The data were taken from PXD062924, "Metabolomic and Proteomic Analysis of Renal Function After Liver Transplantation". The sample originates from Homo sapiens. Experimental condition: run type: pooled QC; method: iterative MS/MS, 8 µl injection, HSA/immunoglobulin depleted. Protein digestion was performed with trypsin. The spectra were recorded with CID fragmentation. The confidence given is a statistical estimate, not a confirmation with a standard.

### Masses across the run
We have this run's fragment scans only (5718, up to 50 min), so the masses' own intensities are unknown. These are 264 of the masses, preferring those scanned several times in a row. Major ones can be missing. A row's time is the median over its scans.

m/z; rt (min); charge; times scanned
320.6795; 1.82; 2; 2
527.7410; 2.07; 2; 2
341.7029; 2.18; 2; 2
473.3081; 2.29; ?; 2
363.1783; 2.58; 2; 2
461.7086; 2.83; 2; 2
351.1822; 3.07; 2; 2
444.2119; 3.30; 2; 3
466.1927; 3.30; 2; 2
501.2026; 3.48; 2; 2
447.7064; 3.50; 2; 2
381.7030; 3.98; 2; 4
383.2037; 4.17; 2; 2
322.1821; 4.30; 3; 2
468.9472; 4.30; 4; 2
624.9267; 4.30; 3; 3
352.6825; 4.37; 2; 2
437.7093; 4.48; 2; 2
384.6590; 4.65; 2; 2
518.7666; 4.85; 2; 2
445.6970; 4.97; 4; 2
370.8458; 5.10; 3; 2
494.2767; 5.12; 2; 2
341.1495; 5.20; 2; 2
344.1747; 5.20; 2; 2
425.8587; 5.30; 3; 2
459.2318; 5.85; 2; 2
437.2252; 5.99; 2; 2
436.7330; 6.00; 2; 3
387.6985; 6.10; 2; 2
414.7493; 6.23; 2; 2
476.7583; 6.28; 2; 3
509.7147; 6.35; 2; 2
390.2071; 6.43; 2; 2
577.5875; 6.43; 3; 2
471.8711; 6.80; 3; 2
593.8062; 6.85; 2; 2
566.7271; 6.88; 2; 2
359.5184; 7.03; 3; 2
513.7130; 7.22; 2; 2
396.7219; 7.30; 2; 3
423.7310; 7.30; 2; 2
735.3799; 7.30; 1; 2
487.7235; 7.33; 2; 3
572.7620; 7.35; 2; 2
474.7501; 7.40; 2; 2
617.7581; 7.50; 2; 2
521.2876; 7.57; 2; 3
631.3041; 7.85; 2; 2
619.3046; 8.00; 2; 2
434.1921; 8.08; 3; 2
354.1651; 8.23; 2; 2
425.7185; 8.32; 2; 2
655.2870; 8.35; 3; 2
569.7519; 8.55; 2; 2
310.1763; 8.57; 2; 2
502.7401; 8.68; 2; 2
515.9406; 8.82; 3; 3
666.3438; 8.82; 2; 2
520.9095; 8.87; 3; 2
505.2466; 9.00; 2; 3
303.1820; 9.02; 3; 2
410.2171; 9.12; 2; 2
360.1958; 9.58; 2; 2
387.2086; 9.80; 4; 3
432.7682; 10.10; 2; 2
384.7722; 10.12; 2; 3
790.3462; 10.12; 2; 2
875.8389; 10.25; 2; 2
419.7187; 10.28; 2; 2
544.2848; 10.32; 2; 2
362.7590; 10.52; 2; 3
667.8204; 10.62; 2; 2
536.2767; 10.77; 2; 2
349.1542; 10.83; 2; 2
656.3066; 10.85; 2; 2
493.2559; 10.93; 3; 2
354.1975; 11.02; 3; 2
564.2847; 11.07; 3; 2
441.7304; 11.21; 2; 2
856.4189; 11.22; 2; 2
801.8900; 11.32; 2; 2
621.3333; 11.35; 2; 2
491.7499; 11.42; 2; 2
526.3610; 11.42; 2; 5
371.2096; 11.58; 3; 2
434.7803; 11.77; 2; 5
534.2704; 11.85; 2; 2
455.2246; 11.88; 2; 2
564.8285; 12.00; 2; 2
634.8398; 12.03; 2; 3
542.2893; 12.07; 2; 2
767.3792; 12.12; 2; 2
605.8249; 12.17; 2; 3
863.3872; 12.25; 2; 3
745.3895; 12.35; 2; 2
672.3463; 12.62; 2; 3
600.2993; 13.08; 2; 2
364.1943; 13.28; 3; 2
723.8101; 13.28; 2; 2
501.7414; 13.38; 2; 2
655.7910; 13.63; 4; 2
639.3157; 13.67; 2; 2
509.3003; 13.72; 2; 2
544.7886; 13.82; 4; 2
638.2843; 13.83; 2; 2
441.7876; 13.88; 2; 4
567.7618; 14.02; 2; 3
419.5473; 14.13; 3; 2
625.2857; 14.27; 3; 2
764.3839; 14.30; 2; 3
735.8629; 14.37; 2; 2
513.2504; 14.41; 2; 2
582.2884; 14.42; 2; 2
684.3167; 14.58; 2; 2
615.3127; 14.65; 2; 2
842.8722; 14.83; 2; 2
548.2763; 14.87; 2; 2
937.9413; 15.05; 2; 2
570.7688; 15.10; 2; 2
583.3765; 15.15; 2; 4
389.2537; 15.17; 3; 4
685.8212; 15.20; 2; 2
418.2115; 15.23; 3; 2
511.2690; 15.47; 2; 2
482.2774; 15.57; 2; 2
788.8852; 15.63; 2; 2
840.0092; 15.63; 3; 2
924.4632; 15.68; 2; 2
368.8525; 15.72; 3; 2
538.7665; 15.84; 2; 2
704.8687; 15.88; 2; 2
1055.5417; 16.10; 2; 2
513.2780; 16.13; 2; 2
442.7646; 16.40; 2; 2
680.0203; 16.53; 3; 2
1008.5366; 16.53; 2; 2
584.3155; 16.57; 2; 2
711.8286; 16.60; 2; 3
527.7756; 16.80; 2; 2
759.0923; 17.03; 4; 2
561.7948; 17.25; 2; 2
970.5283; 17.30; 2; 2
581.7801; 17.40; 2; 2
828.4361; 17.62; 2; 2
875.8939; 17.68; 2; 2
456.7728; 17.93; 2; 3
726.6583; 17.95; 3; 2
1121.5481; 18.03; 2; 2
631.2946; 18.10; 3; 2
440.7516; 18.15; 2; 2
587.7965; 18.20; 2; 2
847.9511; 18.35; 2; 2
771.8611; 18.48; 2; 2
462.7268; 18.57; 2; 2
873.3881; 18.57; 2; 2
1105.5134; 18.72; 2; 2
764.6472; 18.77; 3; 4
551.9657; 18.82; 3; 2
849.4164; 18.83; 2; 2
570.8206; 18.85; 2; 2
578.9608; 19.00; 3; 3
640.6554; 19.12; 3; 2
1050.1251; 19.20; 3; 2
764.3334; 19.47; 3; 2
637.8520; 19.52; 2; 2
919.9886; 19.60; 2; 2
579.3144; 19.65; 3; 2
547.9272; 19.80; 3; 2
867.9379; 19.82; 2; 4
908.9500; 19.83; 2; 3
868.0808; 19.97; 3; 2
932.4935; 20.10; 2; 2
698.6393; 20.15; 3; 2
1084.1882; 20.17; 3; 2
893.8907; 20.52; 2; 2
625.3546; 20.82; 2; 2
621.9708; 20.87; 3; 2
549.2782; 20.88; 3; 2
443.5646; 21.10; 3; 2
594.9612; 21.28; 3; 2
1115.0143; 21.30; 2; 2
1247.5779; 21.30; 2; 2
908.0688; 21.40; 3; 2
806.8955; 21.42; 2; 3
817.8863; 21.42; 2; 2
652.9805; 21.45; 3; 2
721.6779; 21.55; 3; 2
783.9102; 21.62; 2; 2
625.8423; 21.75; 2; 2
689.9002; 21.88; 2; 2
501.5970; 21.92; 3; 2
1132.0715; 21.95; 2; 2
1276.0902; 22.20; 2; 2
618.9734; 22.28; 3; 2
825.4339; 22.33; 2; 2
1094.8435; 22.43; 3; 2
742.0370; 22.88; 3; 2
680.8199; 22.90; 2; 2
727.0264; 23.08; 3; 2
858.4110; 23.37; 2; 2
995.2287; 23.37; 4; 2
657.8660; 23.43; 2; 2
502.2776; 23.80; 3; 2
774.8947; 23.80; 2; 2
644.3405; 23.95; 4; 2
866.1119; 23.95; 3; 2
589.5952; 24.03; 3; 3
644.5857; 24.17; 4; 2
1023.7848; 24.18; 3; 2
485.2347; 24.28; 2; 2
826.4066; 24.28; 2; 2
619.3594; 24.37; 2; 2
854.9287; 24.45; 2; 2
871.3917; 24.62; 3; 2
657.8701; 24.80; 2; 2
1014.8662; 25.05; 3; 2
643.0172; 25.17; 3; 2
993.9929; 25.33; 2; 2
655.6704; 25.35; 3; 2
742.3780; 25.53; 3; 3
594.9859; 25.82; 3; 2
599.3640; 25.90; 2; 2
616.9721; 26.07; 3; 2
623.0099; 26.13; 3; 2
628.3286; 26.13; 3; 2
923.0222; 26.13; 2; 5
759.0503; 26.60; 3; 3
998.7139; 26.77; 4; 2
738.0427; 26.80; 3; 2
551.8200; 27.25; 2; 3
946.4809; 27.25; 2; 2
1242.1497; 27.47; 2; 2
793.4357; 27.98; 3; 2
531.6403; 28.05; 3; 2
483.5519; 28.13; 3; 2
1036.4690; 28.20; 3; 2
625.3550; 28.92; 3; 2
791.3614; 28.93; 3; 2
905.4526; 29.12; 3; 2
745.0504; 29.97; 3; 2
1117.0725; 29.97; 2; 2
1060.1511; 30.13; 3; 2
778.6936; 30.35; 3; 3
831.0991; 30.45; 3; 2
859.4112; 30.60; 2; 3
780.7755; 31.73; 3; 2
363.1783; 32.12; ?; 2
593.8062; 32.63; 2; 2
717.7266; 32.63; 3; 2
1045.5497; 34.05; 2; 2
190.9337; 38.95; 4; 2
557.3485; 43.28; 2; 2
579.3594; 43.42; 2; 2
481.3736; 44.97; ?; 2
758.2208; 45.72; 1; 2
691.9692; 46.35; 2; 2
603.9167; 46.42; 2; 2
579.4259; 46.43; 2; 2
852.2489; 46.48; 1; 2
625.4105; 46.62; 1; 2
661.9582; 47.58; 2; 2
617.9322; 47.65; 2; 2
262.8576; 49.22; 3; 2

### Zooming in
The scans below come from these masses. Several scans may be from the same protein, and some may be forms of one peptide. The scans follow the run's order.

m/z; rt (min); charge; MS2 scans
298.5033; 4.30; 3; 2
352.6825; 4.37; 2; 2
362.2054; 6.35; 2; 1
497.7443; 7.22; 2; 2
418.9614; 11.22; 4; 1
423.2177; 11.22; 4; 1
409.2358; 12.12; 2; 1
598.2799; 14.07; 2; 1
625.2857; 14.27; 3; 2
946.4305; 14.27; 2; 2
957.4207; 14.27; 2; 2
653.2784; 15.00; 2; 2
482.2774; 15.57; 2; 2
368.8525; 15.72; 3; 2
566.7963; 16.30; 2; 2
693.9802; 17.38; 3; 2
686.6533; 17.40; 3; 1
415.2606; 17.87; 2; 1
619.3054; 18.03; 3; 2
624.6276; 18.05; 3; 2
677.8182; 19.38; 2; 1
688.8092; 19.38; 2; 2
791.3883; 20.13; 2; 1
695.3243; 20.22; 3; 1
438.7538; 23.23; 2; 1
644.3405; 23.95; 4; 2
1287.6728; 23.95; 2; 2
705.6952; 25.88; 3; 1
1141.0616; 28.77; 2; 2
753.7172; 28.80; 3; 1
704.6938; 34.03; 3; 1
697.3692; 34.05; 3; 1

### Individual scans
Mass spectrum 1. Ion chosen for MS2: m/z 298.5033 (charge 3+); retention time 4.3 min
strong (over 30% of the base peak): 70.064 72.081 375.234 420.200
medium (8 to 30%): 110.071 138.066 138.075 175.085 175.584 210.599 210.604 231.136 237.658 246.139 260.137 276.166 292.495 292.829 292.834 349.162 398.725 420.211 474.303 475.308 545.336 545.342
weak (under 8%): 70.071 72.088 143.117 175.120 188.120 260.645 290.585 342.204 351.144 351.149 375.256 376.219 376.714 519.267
Leading candidate: PNHAVVTR, probability 99%
Peak labels:
  72.081 imm V
  375.234 y3
  420.200 b4
  70.064 imm P
  210.604 b4²⁺
  110.071 imm H
  237.658 y4²⁺
  292.829 parent-NH3³⁺
  260.137 b5²⁺
  276.166 y2
  398.725 y7²⁺
  292.495 parent-H2O³⁺
  349.162 b3
  175.085 b3²⁺
  545.342 y5
  474.303 y4
  175.120 y1
  519.267 b5
  188.120 y3²⁺

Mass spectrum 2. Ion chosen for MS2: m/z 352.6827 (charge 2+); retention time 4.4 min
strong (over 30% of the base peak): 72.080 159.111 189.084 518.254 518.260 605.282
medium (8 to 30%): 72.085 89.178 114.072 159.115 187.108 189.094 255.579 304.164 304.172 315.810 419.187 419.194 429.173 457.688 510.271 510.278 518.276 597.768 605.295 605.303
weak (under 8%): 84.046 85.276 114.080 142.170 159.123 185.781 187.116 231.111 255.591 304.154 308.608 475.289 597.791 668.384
Leading candidate: none found

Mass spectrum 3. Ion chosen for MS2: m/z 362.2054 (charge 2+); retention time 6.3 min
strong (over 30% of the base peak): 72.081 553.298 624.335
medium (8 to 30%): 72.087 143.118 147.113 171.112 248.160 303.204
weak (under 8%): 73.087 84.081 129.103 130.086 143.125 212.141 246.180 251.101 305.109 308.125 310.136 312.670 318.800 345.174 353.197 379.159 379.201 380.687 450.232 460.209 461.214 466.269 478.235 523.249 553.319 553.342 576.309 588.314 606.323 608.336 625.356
Leading candidate: VASYGVK, probability 99%
Peak labels:
  72.081 imm V
  624.335 y6
  553.298 y5
  143.118 a2
  171.112 b2
  147.113 y1
  303.204 y3
  308.125 internal SYG
  450.232 a5
  466.269 y4
  478.235 b5
  129.103 y1-H2O
  312.670 y6²⁺
  353.197 parent-H2O²⁺
  379.159 internal ASYG
  251.101 internal SY
  246.180 y2
  130.086 y1-NH3
  606.323 y6-H2O
  84.081 imm K-NH3

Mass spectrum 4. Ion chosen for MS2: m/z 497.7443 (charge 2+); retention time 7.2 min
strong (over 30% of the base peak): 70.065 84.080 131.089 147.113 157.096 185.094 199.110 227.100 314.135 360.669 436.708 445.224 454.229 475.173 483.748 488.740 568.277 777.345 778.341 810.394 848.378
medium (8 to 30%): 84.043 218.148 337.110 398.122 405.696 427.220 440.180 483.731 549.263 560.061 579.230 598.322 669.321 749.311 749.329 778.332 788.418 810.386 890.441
Leading candidate: SPELQAEAK, carrying a sodium ion in place of a proton (+21.982 Da) at an undetermined site, probability 90%
Peak labels:
  147.113 y1
  810.394 y7
  70.065 imm P
  454.229 y8²⁺
  185.094 b2
  157.096 a2
  848.378 b8
  84.080 imm K-NH3
  445.224 y8-H2O²⁺
  488.740 parent-H2O²⁺
  777.345 b7
  568.277 y5
  314.135 b3
  218.148 y2
  405.696 y7²⁺
  427.220 b4
  84.043 imm E-H2O

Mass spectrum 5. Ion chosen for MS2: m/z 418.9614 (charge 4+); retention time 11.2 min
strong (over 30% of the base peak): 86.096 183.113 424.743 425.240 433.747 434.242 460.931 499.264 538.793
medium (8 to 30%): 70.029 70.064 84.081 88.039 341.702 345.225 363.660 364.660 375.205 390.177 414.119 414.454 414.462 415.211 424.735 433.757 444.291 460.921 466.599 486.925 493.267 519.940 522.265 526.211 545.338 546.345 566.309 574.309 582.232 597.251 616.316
Leading candidate: DC(+57.02)HLAQ(-17.03)VPSHTVVAR, probability 70%
Peak labels:
  433.747 y8²⁺
  86.096 imm L/I
  425.240 y8-NH3²⁺
  538.793 y10²⁺
  424.743 y8-H2O²⁺
  70.064 imm P
  88.039 a1
  444.291 y4
  341.702 y6²⁺
  574.309 y11²⁺
  519.940 y14³⁺
  466.599 y13³⁺
  526.211 b4
  414.462 parent-H2O⁴⁺
  522.265 internal PSHTV
  345.225 y3
  597.251 b5
  545.338 y5

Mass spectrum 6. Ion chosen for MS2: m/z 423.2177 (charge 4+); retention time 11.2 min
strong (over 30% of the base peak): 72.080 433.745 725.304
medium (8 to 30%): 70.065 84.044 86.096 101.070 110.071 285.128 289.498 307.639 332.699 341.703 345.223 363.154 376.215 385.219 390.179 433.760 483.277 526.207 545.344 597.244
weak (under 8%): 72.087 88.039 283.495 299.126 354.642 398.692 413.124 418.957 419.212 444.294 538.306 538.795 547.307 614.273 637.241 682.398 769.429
Leading candidate: DC(+57.02)HLAQVPSHTVVAR, probability 99%
Peak labels:
  433.745 y8²⁺
  72.080 imm V
  725.304 b6
  483.277 y9²⁺
  341.703 y6²⁺
  70.065 imm P
  597.244 b5
  363.154 b6²⁺
  376.215 y7-H2O²⁺
  101.070 imm Q
  289.498 y8³⁺
  86.096 imm L/I
  110.071 imm H
  545.344 y5
  385.219 y7²⁺
  526.207 b4
  345.223 y3
  84.044 imm Q-NH3
  332.699 y6-H2O²⁺
  444.294 y4
  538.795 y10-NH3²⁺
  769.429 y7
  413.124 b3
  419.212 parent-NH3⁴⁺ M+1
  88.039 a1
  538.306 y10-H2O²⁺
  354.642 b6-NH3²⁺
  299.126 b5²⁺
  418.957 parent-NH3⁴⁺
  547.307 y10²⁺
  682.398 y6

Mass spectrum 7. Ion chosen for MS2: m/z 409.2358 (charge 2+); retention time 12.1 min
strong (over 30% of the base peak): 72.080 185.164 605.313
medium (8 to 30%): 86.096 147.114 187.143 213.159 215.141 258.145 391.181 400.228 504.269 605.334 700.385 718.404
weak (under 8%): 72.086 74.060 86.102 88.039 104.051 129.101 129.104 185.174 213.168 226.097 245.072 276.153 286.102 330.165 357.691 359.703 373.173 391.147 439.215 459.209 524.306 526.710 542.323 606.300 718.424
Leading candidate: VLTIDEK, probability 99%
Peak labels:
  605.313 y5
  72.080 imm V
  185.164 a2
  86.096 imm L/I
  718.404 y6
  213.159 b2
  391.181 y3
  400.228 parent-H2O²⁺
  187.143 internal LT-CO
  700.385 y6-H2O
  147.114 y1
  504.269 y4
  215.141 internal LT
  258.145 y2-H2O
  459.209 internal TIDE
  276.153 y2
  129.101 y1-H2O
  330.165 internal TID
  524.306 b5-H2O
  88.039 imm D
  74.060 imm T
  542.323 b5
  373.173 y3-H2O
  359.703 y6²⁺

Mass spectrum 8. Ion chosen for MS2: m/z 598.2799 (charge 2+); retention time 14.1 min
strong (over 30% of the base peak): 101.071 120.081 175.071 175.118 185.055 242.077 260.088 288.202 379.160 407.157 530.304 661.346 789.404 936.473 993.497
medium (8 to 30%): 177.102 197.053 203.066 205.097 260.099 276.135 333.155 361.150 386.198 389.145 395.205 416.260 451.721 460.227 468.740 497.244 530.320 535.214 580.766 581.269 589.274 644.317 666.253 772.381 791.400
Leading candidate: DSGFQMNQLR, probability 99%
Peak labels:
  661.346 y5
  120.081 imm F
  789.404 y6
  530.304 y4
  242.077 b3-H2O
  175.071 a2
  379.160 a4
  260.088 b3
  175.118 y1
  288.202 y2
  993.497 y8
  185.055 b2-H2O
  407.157 b4
  936.473 y7
  101.071 imm Q
  589.274 parent-H2O²⁺
  772.381 y6-NH3
  416.260 y3
  177.102 internal GF-CO
  468.740 y7²⁺
  203.066 b2
  535.214 b5
  205.097 internal GF
  395.205 y6²⁺
  666.253 b6
  276.135 internal FQ
  644.317 y5-NH3
  333.155 internal GFQ
  497.244 y8²⁺
  460.227 y7-NH3²⁺
  389.145 b4-H2O

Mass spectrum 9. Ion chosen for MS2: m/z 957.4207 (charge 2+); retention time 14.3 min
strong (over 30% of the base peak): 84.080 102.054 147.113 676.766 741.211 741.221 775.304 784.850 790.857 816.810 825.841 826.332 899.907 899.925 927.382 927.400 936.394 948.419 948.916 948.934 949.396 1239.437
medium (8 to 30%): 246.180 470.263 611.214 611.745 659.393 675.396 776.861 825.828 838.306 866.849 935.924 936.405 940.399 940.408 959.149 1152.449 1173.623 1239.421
Leading candidate: DTEEEDFHVDQVTTVK + a sodium ion in place of a proton (+21.982 Da) (site open), probability 35%
Peak labels:
  948.916 parent-NH3²⁺
  899.907 y15²⁺
  102.054 imm E
  147.113 y1
  741.221 b6
  1239.437 b10
  775.304 b13-H2O²⁺
  84.080 imm K-NH3
  948.419 parent-H2O²⁺
  784.850 y13²⁺
  826.332 b14-NH3²⁺
  246.180 y2
  1173.623 y10
  611.214 b10-H2O²⁺
  825.828 b14-H2O²⁺
  675.396 y6

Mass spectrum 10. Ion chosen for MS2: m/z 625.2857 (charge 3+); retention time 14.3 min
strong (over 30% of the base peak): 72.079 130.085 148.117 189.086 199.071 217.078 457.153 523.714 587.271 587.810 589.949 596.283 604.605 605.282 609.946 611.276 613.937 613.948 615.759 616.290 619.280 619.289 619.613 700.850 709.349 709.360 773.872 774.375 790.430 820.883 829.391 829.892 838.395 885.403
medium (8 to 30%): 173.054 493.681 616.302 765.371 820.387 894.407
Leading candidate: DTE(-18.01)EEDFHVDQVTTVK, probability 20%; or DT(-18.01)EEEDFHVDQVTTVK, probability 15%; or D(-18.01)TEEEDFHVDQVTTVK, probability 5%
These differ only in where the modification sits.
Peak labels (first sequence):
  619.613 parent-NH3³⁺
  709.349 y12²⁺
  829.892 y14²⁺ M+1
  130.085 y1-NH3
  774.375 y13²⁺ M+1
  72.079 imm V
  829.391 y14²⁺
  820.883 y14-NH3²⁺
  619.280 parent-H2O³⁺
  700.850 y12-NH3²⁺
  199.071 b2-H2O
  790.430 y7
  773.872 y13²⁺
  457.153 b4
  217.078 b2
  189.086 a2
  820.387 y14-H2O²⁺
  765.371 y13-NH3²⁺

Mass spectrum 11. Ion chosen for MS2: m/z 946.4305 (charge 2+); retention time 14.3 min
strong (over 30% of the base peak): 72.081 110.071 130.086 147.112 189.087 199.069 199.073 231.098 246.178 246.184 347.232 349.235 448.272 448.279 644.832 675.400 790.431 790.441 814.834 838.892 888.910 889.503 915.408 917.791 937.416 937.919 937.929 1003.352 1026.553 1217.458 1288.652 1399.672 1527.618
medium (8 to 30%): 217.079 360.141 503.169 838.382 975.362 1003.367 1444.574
Leading candidate: DTEEEDFHVDQVTTVK, probability 99%
Peak labels:
  937.919 parent-NH3²⁺
  814.834 b14-H2O²⁺
  790.431 y7
  147.112 y1
  72.081 imm V
  888.910 y15²⁺
  448.279 y4
  110.071 imm H
  889.503 y8
  1026.553 y9
  644.832 y11²⁺
  246.184 y2
  199.073 b2-H2O
  937.416 parent-H2O²⁺
  1288.652 y11
  1217.458 b10
  1399.672 y12-H2O
  675.400 y6
  189.087 a2
  1527.618 b13-H2O
  347.232 y3
  130.086 y1-NH3
  231.098 internal TE
  360.141 internal TEE
  1003.367 b8
  838.382 y14²⁺
  1444.574 b12
  975.362 a8
  217.079 b2

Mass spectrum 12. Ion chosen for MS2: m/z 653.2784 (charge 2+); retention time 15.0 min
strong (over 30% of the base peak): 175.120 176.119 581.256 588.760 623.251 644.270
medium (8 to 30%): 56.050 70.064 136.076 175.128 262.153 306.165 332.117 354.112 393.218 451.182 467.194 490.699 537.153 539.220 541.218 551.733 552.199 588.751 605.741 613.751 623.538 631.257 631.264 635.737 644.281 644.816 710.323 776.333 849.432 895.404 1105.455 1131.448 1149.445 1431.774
Leading candidate: no reliable match

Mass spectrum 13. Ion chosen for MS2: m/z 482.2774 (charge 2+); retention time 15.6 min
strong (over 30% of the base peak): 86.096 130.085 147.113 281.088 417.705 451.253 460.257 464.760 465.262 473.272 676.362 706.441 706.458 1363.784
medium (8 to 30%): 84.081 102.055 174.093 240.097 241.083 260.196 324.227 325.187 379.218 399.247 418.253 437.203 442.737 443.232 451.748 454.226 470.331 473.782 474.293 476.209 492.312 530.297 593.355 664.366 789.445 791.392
Leading candidate: no confident match

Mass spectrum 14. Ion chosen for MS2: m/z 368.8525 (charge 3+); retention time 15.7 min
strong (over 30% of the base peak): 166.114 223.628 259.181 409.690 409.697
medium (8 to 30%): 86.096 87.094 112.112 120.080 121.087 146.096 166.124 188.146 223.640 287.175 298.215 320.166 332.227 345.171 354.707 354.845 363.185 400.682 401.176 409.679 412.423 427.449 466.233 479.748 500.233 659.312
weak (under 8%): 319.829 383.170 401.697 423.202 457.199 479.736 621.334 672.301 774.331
Leading candidate: (+26.02)-FLENEDRR, probability 85%
Peak labels:
  409.690 y6²⁺
  223.628 y3²⁺
  259.181 a2
  166.114 y2²⁺
  287.175 b2
  466.233 y7²⁺
  400.682 y6-H2O²⁺
  345.171 y5²⁺
  120.080 imm F
  86.096 imm L/I
  401.176 y6-NH3²⁺
  146.096 a1
  659.312 b5
  672.301 y5-NH3
  774.331 b6

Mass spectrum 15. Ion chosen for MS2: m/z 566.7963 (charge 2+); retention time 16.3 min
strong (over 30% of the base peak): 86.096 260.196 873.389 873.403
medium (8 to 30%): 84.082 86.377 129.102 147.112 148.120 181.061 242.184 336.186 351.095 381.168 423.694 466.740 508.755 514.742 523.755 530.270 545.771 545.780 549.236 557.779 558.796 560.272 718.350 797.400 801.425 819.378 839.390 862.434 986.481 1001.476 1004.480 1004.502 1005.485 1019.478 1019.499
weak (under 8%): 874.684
Leading candidate: LSITGTYDLK plus a sodium ion in place of a proton (+21.982 Da), site not determined, probability 90%
Peak labels:
  260.196 y2
  86.096 imm L/I
  873.403 b8
  560.272 y4
  147.112 y1
  84.082 imm K-NH3
  1019.499 y9
  718.350 y6
  986.481 b9
  819.378 y7
  1001.476 y9-H2O
  129.102 y1-H2O
  242.184 y2-H2O
  466.740 y8²⁺

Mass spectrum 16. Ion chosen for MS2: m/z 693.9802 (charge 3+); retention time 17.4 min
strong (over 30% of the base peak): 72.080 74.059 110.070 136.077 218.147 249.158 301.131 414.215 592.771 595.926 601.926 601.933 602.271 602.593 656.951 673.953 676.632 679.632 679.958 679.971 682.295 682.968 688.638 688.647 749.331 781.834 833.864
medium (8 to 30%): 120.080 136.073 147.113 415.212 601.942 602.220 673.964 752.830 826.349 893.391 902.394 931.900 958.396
Leading candidate: LYHSEAFTVNFGDTEEAK, carrying a sodium ion in place of a proton (+21.982 Da) at an undetermined site, probability 25%
Peak labels:
  602.271 y16³⁺ M+1
  218.147 y2
  601.933 y16³⁺
  414.215 b3
  72.080 imm V
  592.771 b10²⁺
  249.158 a2
  110.070 imm H
  781.834 y14-NH3²⁺
  74.059 y1²⁺
  833.864 y15²⁺
  136.077 imm Y
  749.331 y7
  147.113 y1
  902.394 y16²⁺
  958.396 b17-H2O²⁺
  120.080 imm F
  931.900 b16²⁺
  893.391 y16-H2O²⁺

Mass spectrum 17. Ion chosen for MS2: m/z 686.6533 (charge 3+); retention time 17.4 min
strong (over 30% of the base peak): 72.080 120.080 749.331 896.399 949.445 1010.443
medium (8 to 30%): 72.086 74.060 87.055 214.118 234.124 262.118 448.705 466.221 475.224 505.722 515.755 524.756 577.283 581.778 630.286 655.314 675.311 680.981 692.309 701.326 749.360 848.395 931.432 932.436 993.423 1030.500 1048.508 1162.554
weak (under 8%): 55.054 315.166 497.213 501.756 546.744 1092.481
Leading candidate: LYHSEAFTVNFGDTEEAK, probability 99%
Peak labels:
  72.080 imm V
  749.331 y7
  120.080 imm F
  1010.443 y9
  949.445 b8
  896.399 y8
  475.224 b8²⁺
  515.755 b9-H2O²⁺
  692.309 y6
  1030.500 b9-H2O
  1048.508 b9
  74.060 y1²⁺
  848.395 b7
  931.432 b8-H2O
  1162.554 b10
  466.221 b8-H2O²⁺
  993.423 y9-NH3
  87.055 imm N
  505.722 y9²⁺
  655.314 b11²⁺
  701.326 b6
  234.124 internal NF-CO
  675.311 b12-NH3²⁺
  214.118 internal VN
  524.756 b9²⁺
  448.705 y8²⁺
  581.778 b10²⁺
  680.981 parent-NH3³⁺
  262.118 internal NF
  630.286 b5
  577.283 y5
  546.744 y10-NH3²⁺
  315.166 internal TVN
  497.213 y9-NH3²⁺
  1092.481 y10-NH3

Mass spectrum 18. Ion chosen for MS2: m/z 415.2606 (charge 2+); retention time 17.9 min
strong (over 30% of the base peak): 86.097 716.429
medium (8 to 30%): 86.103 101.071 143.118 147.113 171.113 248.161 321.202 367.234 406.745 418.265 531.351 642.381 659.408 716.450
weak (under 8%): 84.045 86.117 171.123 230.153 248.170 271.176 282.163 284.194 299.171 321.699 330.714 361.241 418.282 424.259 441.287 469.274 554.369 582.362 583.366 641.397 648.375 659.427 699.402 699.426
Leading candidate: LGQLGITK, probability 99%
Peak labels:
  86.097 imm L/I
  716.429 y7
  171.113 b2
  531.351 y5
  418.265 y4
  101.071 imm Q
  659.408 y6
  642.381 y6-NH3
  321.202 y6-H2O²⁺
  147.113 y1
  143.118 a2
  248.161 y2
  406.745 parent-NH3²⁺
  299.171 b3
  699.402 y7-NH3
  271.176 a3
  469.274 b5
  321.699 y6-NH3²⁺
  84.045 imm Q-NH3
  641.397 y6-H2O
  361.241 y3
  230.153 y2-H2O
  284.194 internal LGI
  582.362 b6
  554.369 a6

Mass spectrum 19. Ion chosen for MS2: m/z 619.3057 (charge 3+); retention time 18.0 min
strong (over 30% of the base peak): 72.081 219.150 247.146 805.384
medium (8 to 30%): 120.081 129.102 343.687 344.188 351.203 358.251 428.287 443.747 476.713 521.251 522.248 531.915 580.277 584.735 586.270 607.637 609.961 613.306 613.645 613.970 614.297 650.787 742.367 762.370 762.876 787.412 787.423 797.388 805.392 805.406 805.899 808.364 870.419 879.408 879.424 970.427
Leading candidate: VFSNGADLSGVTEEAPLK with a sodium ion in place of a proton (+21.982 Da); the site is not settled, probability 40%
Peak labels:
  72.081 imm V
  247.146 b2
  219.150 a2
  805.384 y16²⁺
  970.427 b10
  787.423 y7
  120.081 imm F
  428.287 y4
  808.364 b8-H2O
  129.102 y1-H2O
  343.687 y6²⁺
  613.306 parent-H2O³⁺
  443.747 y8²⁺
  870.419 y17-NH3²⁺

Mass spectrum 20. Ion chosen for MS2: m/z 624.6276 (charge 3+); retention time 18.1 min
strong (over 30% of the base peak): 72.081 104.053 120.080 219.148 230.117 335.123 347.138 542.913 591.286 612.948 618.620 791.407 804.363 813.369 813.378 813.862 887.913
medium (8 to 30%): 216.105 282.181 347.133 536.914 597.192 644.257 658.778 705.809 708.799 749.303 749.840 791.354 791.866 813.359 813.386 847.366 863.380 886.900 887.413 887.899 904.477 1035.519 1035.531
Leading candidate: no confident match

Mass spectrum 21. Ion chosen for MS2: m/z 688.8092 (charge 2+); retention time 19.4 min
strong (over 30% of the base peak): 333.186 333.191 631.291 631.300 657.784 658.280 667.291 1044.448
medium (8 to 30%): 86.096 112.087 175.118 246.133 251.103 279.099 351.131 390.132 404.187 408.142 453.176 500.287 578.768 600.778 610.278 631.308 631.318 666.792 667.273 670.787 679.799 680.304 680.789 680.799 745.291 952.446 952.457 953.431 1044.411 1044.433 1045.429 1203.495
Leading candidate: none found

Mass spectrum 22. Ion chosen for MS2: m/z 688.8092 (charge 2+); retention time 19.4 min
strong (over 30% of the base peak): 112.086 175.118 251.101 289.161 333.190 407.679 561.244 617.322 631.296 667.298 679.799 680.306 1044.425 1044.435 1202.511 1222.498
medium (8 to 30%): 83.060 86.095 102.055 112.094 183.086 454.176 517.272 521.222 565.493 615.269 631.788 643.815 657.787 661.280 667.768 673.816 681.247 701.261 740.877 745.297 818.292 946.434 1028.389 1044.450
Leading candidate: no reliable match

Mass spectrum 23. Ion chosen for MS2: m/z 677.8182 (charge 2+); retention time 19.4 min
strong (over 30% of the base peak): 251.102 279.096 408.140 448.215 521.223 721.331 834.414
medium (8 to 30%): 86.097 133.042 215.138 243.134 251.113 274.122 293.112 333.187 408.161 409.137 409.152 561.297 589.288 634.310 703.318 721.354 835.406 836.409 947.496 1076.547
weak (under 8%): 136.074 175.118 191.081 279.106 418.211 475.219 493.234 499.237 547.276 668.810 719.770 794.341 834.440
Leading candidate: DYELLC(+57.02)LDGTR, probability 99%
Peak labels:
  721.331 y6
  408.140 b3
  251.102 a2
  279.096 b2
  834.414 y7
  521.223 b4
  448.215 y4
  333.187 y3
  1076.547 y9
  947.496 y8
  561.297 y5
  215.138 internal EL-CO
  634.310 b5
  86.097 imm L/I
  133.042 imm C(cam)
  293.112 internal YE
  274.122 internal LC(+57.02)
  243.134 internal EL
  703.318 y6-H2O
  794.341 b6
  668.810 parent-H2O²⁺
  136.074 imm Y
  175.118 y1

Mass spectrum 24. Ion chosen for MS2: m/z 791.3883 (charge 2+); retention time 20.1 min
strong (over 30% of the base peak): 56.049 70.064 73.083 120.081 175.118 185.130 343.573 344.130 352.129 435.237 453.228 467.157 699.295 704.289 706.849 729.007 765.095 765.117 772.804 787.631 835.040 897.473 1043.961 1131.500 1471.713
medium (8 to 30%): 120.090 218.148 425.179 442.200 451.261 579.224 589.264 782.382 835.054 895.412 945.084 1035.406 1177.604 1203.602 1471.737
Leading candidate: unidentified

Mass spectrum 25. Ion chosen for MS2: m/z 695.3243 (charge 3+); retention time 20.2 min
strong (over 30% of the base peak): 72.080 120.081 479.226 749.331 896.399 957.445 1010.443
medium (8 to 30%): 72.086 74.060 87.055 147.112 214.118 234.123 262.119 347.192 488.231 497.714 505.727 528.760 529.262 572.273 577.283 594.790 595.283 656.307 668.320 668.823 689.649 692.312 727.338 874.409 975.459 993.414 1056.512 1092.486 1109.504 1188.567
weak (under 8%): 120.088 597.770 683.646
Leading candidate: (+26.02)-LYHSEAFTVNFGDTEEAK, probability 40%
Peak labels:
  72.080 imm V
  749.331 y7
  120.081 imm F
  1010.443 y9
  957.445 b8-H2O
  896.399 y8
  479.226 b8-H2O²⁺
  488.231 b8²⁺
  727.338 b6
  975.459 b8
  874.409 b7
  74.060 y1²⁺
  234.123 internal NF-CO
  87.055 imm N
  1056.512 b9-H2O
  594.790 b10²⁺
  529.262 b9-H2O²⁺ M+1
  689.649 parent-NH3³⁺
  993.414 y9-NH3
  692.312 y6
  528.760 b9-H2O²⁺
  668.823 b11²⁺ M+1
  505.727 y9²⁺
  1188.567 b10
  147.112 y1
  668.320 b11²⁺
  656.307 b5
  577.283 y5
  1109.504 y10
  214.118 internal VN
  1092.486 y10-NH3
  262.119 internal NF
  347.192 y3

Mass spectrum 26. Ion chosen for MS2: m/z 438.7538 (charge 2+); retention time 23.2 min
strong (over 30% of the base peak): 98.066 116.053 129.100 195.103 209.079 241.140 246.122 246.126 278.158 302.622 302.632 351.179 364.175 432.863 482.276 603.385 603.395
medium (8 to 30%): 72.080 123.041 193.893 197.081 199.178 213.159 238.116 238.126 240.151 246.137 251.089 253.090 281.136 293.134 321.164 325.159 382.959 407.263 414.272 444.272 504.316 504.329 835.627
Leading candidate: SWVLLMK, probability 55%
Peak labels:
  246.122 a2
  278.158 y2
  603.385 y5
  72.080 imm V
  504.316 y4

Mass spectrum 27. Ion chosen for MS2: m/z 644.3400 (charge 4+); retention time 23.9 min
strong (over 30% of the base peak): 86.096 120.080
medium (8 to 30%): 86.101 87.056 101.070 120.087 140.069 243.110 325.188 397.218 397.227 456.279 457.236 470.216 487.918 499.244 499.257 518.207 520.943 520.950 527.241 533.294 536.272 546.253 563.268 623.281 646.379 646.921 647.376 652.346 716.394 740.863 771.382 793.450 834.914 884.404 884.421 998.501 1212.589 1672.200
Leading candidate: TLNQPDSQLQLTTGNGLFLSEGLK, probability 60%
Peak labels:
  86.096 imm L/I
  120.080 imm F
  533.294 y5
  457.236 b4
  793.450 y7
  884.404 b8
  243.110 internal NQ
  646.379 y6
  87.056 imm N
  397.227 y7²⁺
  456.279 internal LQLT
  101.070 imm Q
  716.394 y14-H2O²⁺

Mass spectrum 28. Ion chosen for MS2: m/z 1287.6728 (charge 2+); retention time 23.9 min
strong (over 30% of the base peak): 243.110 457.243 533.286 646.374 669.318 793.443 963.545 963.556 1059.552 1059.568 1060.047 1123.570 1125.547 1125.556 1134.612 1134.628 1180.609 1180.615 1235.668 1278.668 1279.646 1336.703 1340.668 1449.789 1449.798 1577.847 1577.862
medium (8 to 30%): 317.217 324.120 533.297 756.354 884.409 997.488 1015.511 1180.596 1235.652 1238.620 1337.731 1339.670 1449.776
Leading candidate: TLNQPDSQLQLTTGNGLFLSEGLK, probability 99%
Peak labels:
  1060.047 y20²⁺ M+1
  457.243 b4
  646.374 y6
  1059.568 y10-H2O
  1278.668 parent-H2O²⁺
  1336.703 y13
  1449.798 y14
  1134.612 y11
  1235.668 y12
  1059.552 y20²⁺
  1180.609 y22²⁺
  793.443 y7
  1577.847 y15
  1340.668 b12 M+1
  1125.556 b10
  243.110 internal NQ
  669.318 b6
  1123.570 y21²⁺
  963.556 y9
  756.354 b7
  997.488 b9
  884.409 b8
  1238.620 b11
  533.297 y5
  1339.670 b12
  317.217 y3

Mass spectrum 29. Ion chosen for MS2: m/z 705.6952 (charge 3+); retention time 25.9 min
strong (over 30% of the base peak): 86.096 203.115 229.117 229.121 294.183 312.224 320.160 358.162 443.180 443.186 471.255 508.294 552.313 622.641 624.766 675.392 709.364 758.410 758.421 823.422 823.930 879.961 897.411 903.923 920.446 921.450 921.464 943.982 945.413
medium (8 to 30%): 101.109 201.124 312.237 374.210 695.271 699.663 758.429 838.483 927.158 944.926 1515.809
Leading candidate: DLEIEVVLFHPNYNIN(+0.98)GK, probability 35%; or DLEIEVVLFHPNYN(+0.98)INGK, probability 10%
These differ only in where the modification sits.
Peak labels (first sequence):
  229.117 b2
  358.162 b3
  758.410 y13²⁺
  709.364 y6
  86.096 imm L/I
  943.982 y16²⁺
  920.446 y8
  1515.809 y13
  101.109 imm K
  201.124 a2

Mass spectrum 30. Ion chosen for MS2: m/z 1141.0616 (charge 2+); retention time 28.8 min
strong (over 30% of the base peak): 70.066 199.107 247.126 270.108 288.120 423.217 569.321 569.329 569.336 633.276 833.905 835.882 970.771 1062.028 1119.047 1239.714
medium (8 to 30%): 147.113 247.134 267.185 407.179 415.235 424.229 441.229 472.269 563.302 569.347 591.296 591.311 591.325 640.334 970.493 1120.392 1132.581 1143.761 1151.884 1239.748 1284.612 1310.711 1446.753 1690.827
Leading candidate: unassigned

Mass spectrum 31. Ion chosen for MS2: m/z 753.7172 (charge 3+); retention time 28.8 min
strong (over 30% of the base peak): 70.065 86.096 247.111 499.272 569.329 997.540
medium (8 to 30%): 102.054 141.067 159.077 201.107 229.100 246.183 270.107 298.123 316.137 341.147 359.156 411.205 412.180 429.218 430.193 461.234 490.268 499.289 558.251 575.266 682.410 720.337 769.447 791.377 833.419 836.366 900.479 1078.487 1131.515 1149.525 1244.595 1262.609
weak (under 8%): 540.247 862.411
Leading candidate: GTEAAGAMFLEAIPMSIPPEVK, probability 99%
Peak labels:
  86.096 imm L/I
  997.540 y9
  499.272 y9²⁺
  569.329 y5
  70.065 imm P
  1149.525 b12
  1262.609 b13
  769.447 y7
  359.156 b4
  102.054 imm E
  159.077 b2
  1131.515 b12-H2O
  1078.487 b11
  412.180 b5-H2O
  1244.595 b13-H2O
  490.268 y9-H2O²⁺
  900.479 y8
  201.107 internal PM-CO
  270.107 b3-H2O
  558.251 b7
  429.218 internal IPMS
  430.193 b5
  341.147 b4-H2O
  141.067 b2-H2O
  682.410 y6
  229.100 internal PM
  836.366 b9
  246.183 y2
  540.247 b7-H2O

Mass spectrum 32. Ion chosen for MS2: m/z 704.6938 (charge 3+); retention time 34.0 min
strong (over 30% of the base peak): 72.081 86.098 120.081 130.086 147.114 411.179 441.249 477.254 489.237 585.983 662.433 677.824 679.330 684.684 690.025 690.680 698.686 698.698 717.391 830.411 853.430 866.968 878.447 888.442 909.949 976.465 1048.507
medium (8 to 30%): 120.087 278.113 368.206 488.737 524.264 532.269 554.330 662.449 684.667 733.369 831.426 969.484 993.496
Leading candidate: no reliable match

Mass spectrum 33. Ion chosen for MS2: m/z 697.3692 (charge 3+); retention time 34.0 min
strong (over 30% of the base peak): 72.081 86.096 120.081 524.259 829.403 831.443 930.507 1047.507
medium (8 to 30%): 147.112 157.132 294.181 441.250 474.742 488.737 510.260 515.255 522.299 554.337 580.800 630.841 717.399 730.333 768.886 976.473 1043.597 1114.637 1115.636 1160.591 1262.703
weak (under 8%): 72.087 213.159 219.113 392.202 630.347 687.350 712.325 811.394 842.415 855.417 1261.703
Leading candidate: ELDRDTVFALVNYIFFK, probability 99%
Peak labels:
  86.096 imm L/I
  72.081 imm V
  120.081 imm F
  524.259 b9²⁺
  831.443 y6
  1047.507 b9
  829.403 b7
  930.507 y7
  580.800 b10²⁺
  1043.597 y8
  1160.591 b10
  294.181 y2
  976.473 b8
  441.250 y3
  730.333 b6
  717.399 y5
  515.255 b9-H2O²⁺
  488.737 b8²⁺
  768.886 b13²⁺
  1114.637 y9
  522.299 y8²⁺
  147.112 y1
  554.337 y4
  1262.703 y10 M+1
  213.159 internal LV
  712.325 b6-H2O
  219.113 internal FA
  1261.703 y10
  687.350 b12²⁺
  811.394 b7-H2O

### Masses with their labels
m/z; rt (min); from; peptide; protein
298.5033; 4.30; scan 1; PNHAVVTR; TF
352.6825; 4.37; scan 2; no label; -
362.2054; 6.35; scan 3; VASYGVK; CFB
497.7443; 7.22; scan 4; SPELQAEAK with a sodium ion in place of a proton (+21.982 Da) (unlocalised); APOA2
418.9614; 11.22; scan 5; DC(+57.02)HLAQ(-17.03)VPSHTVVAR (uncertain); TF, if the peptide is right
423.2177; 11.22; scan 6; DC(+57.02)HLAQVPSHTVVAR; TF
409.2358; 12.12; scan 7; VLTIDEK; SERPINA1 (or a close relative)
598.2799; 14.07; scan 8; DSGFQMNQLR; TF
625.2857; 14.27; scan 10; DTE(-18.01)EEDFHVDQVTTVK (only a guess); SERPINA1, if the peptide is right
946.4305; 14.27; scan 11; DTEEEDFHVDQVTTVK; SERPINA1
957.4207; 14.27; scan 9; DTEEEDFHVDQVTTVK with a sodium ion in place of a proton (+21.982 Da) (unlocalised) (only a guess); SERPINA1, if the peptide is right
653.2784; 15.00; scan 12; no label; -
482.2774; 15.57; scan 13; no label; -
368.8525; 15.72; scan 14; (+26.02)-FLENEDRR; SERPINA1
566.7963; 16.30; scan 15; LSITGTYDLK and a sodium ion in place of a proton (+21.982 Da), position not fixed by the fragments; SERPINA1
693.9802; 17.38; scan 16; LYHSEAFTVNFGDTEEAK and a sodium ion in place of a proton (+21.982 Da), position not fixed by the fragments (only a guess); SERPINA1, if the peptide is right
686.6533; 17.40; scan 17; LYHSEAFTVNFGDTEEAK; SERPINA1
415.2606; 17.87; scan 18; LGQLGITK; SERPINA1
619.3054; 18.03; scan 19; VFSNGADLSGVTEEAPLK with a sodium ion in place of a proton (+21.982 Da) (unlocalised) (only a guess); SERPINA1, if the peptide is right
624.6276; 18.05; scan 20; no label; -
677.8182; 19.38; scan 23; DYELLC(+57.02)LDGTR; TF
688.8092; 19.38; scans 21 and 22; no label; -
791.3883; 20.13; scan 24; no label; -
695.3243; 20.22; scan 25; (+26.02)-LYHSEAFTVNFGDTEEAK (only a guess); SERPINA1, if the peptide is right
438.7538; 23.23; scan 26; SWVLLMK (uncertain); SERPINA1, if the peptide is right
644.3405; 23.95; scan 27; TLNQPDSQLQLTTGNGLFLSEGLK (uncertain); SERPINA1, if the peptide is right
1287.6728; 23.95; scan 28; TLNQPDSQLQLTTGNGLFLSEGLK; SERPINA1
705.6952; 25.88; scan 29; DLEIEVVLFHPNYNIN(+0.98)GK (only a guess); CFB, if the peptide is right
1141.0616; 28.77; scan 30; no label; -
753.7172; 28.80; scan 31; GTEAAGAMFLEAIPMSIPPEVK; SERPINA1
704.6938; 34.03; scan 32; no label; -
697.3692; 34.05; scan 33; ELDRDTVFALVNYIFFK; SERPINA1

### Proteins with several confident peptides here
- Scans 1, 6, 8 and 23: 4 peptides of Serotransferrin (TF, P02787). These scans cover residues 123-132, 259-273, 577-587 and 602-609 of its 698 residues. Scan 5 may belong here too.
- Scans 7, 11, 14, 15, 17, 18, 28, 31 and 33: 9 peptides of Alpha-1-antitrypsin (SERPINA1, P01009). These scans cover residues 126-149, 161-178, 199-215, 226-241, 299-306, 315-324, 327-334 and 361-389 of its 418 residues. 1 of the peptides could also come from a close relative. Scans 9, 10, 16, 19, 25, 26 and 27 may belong here too.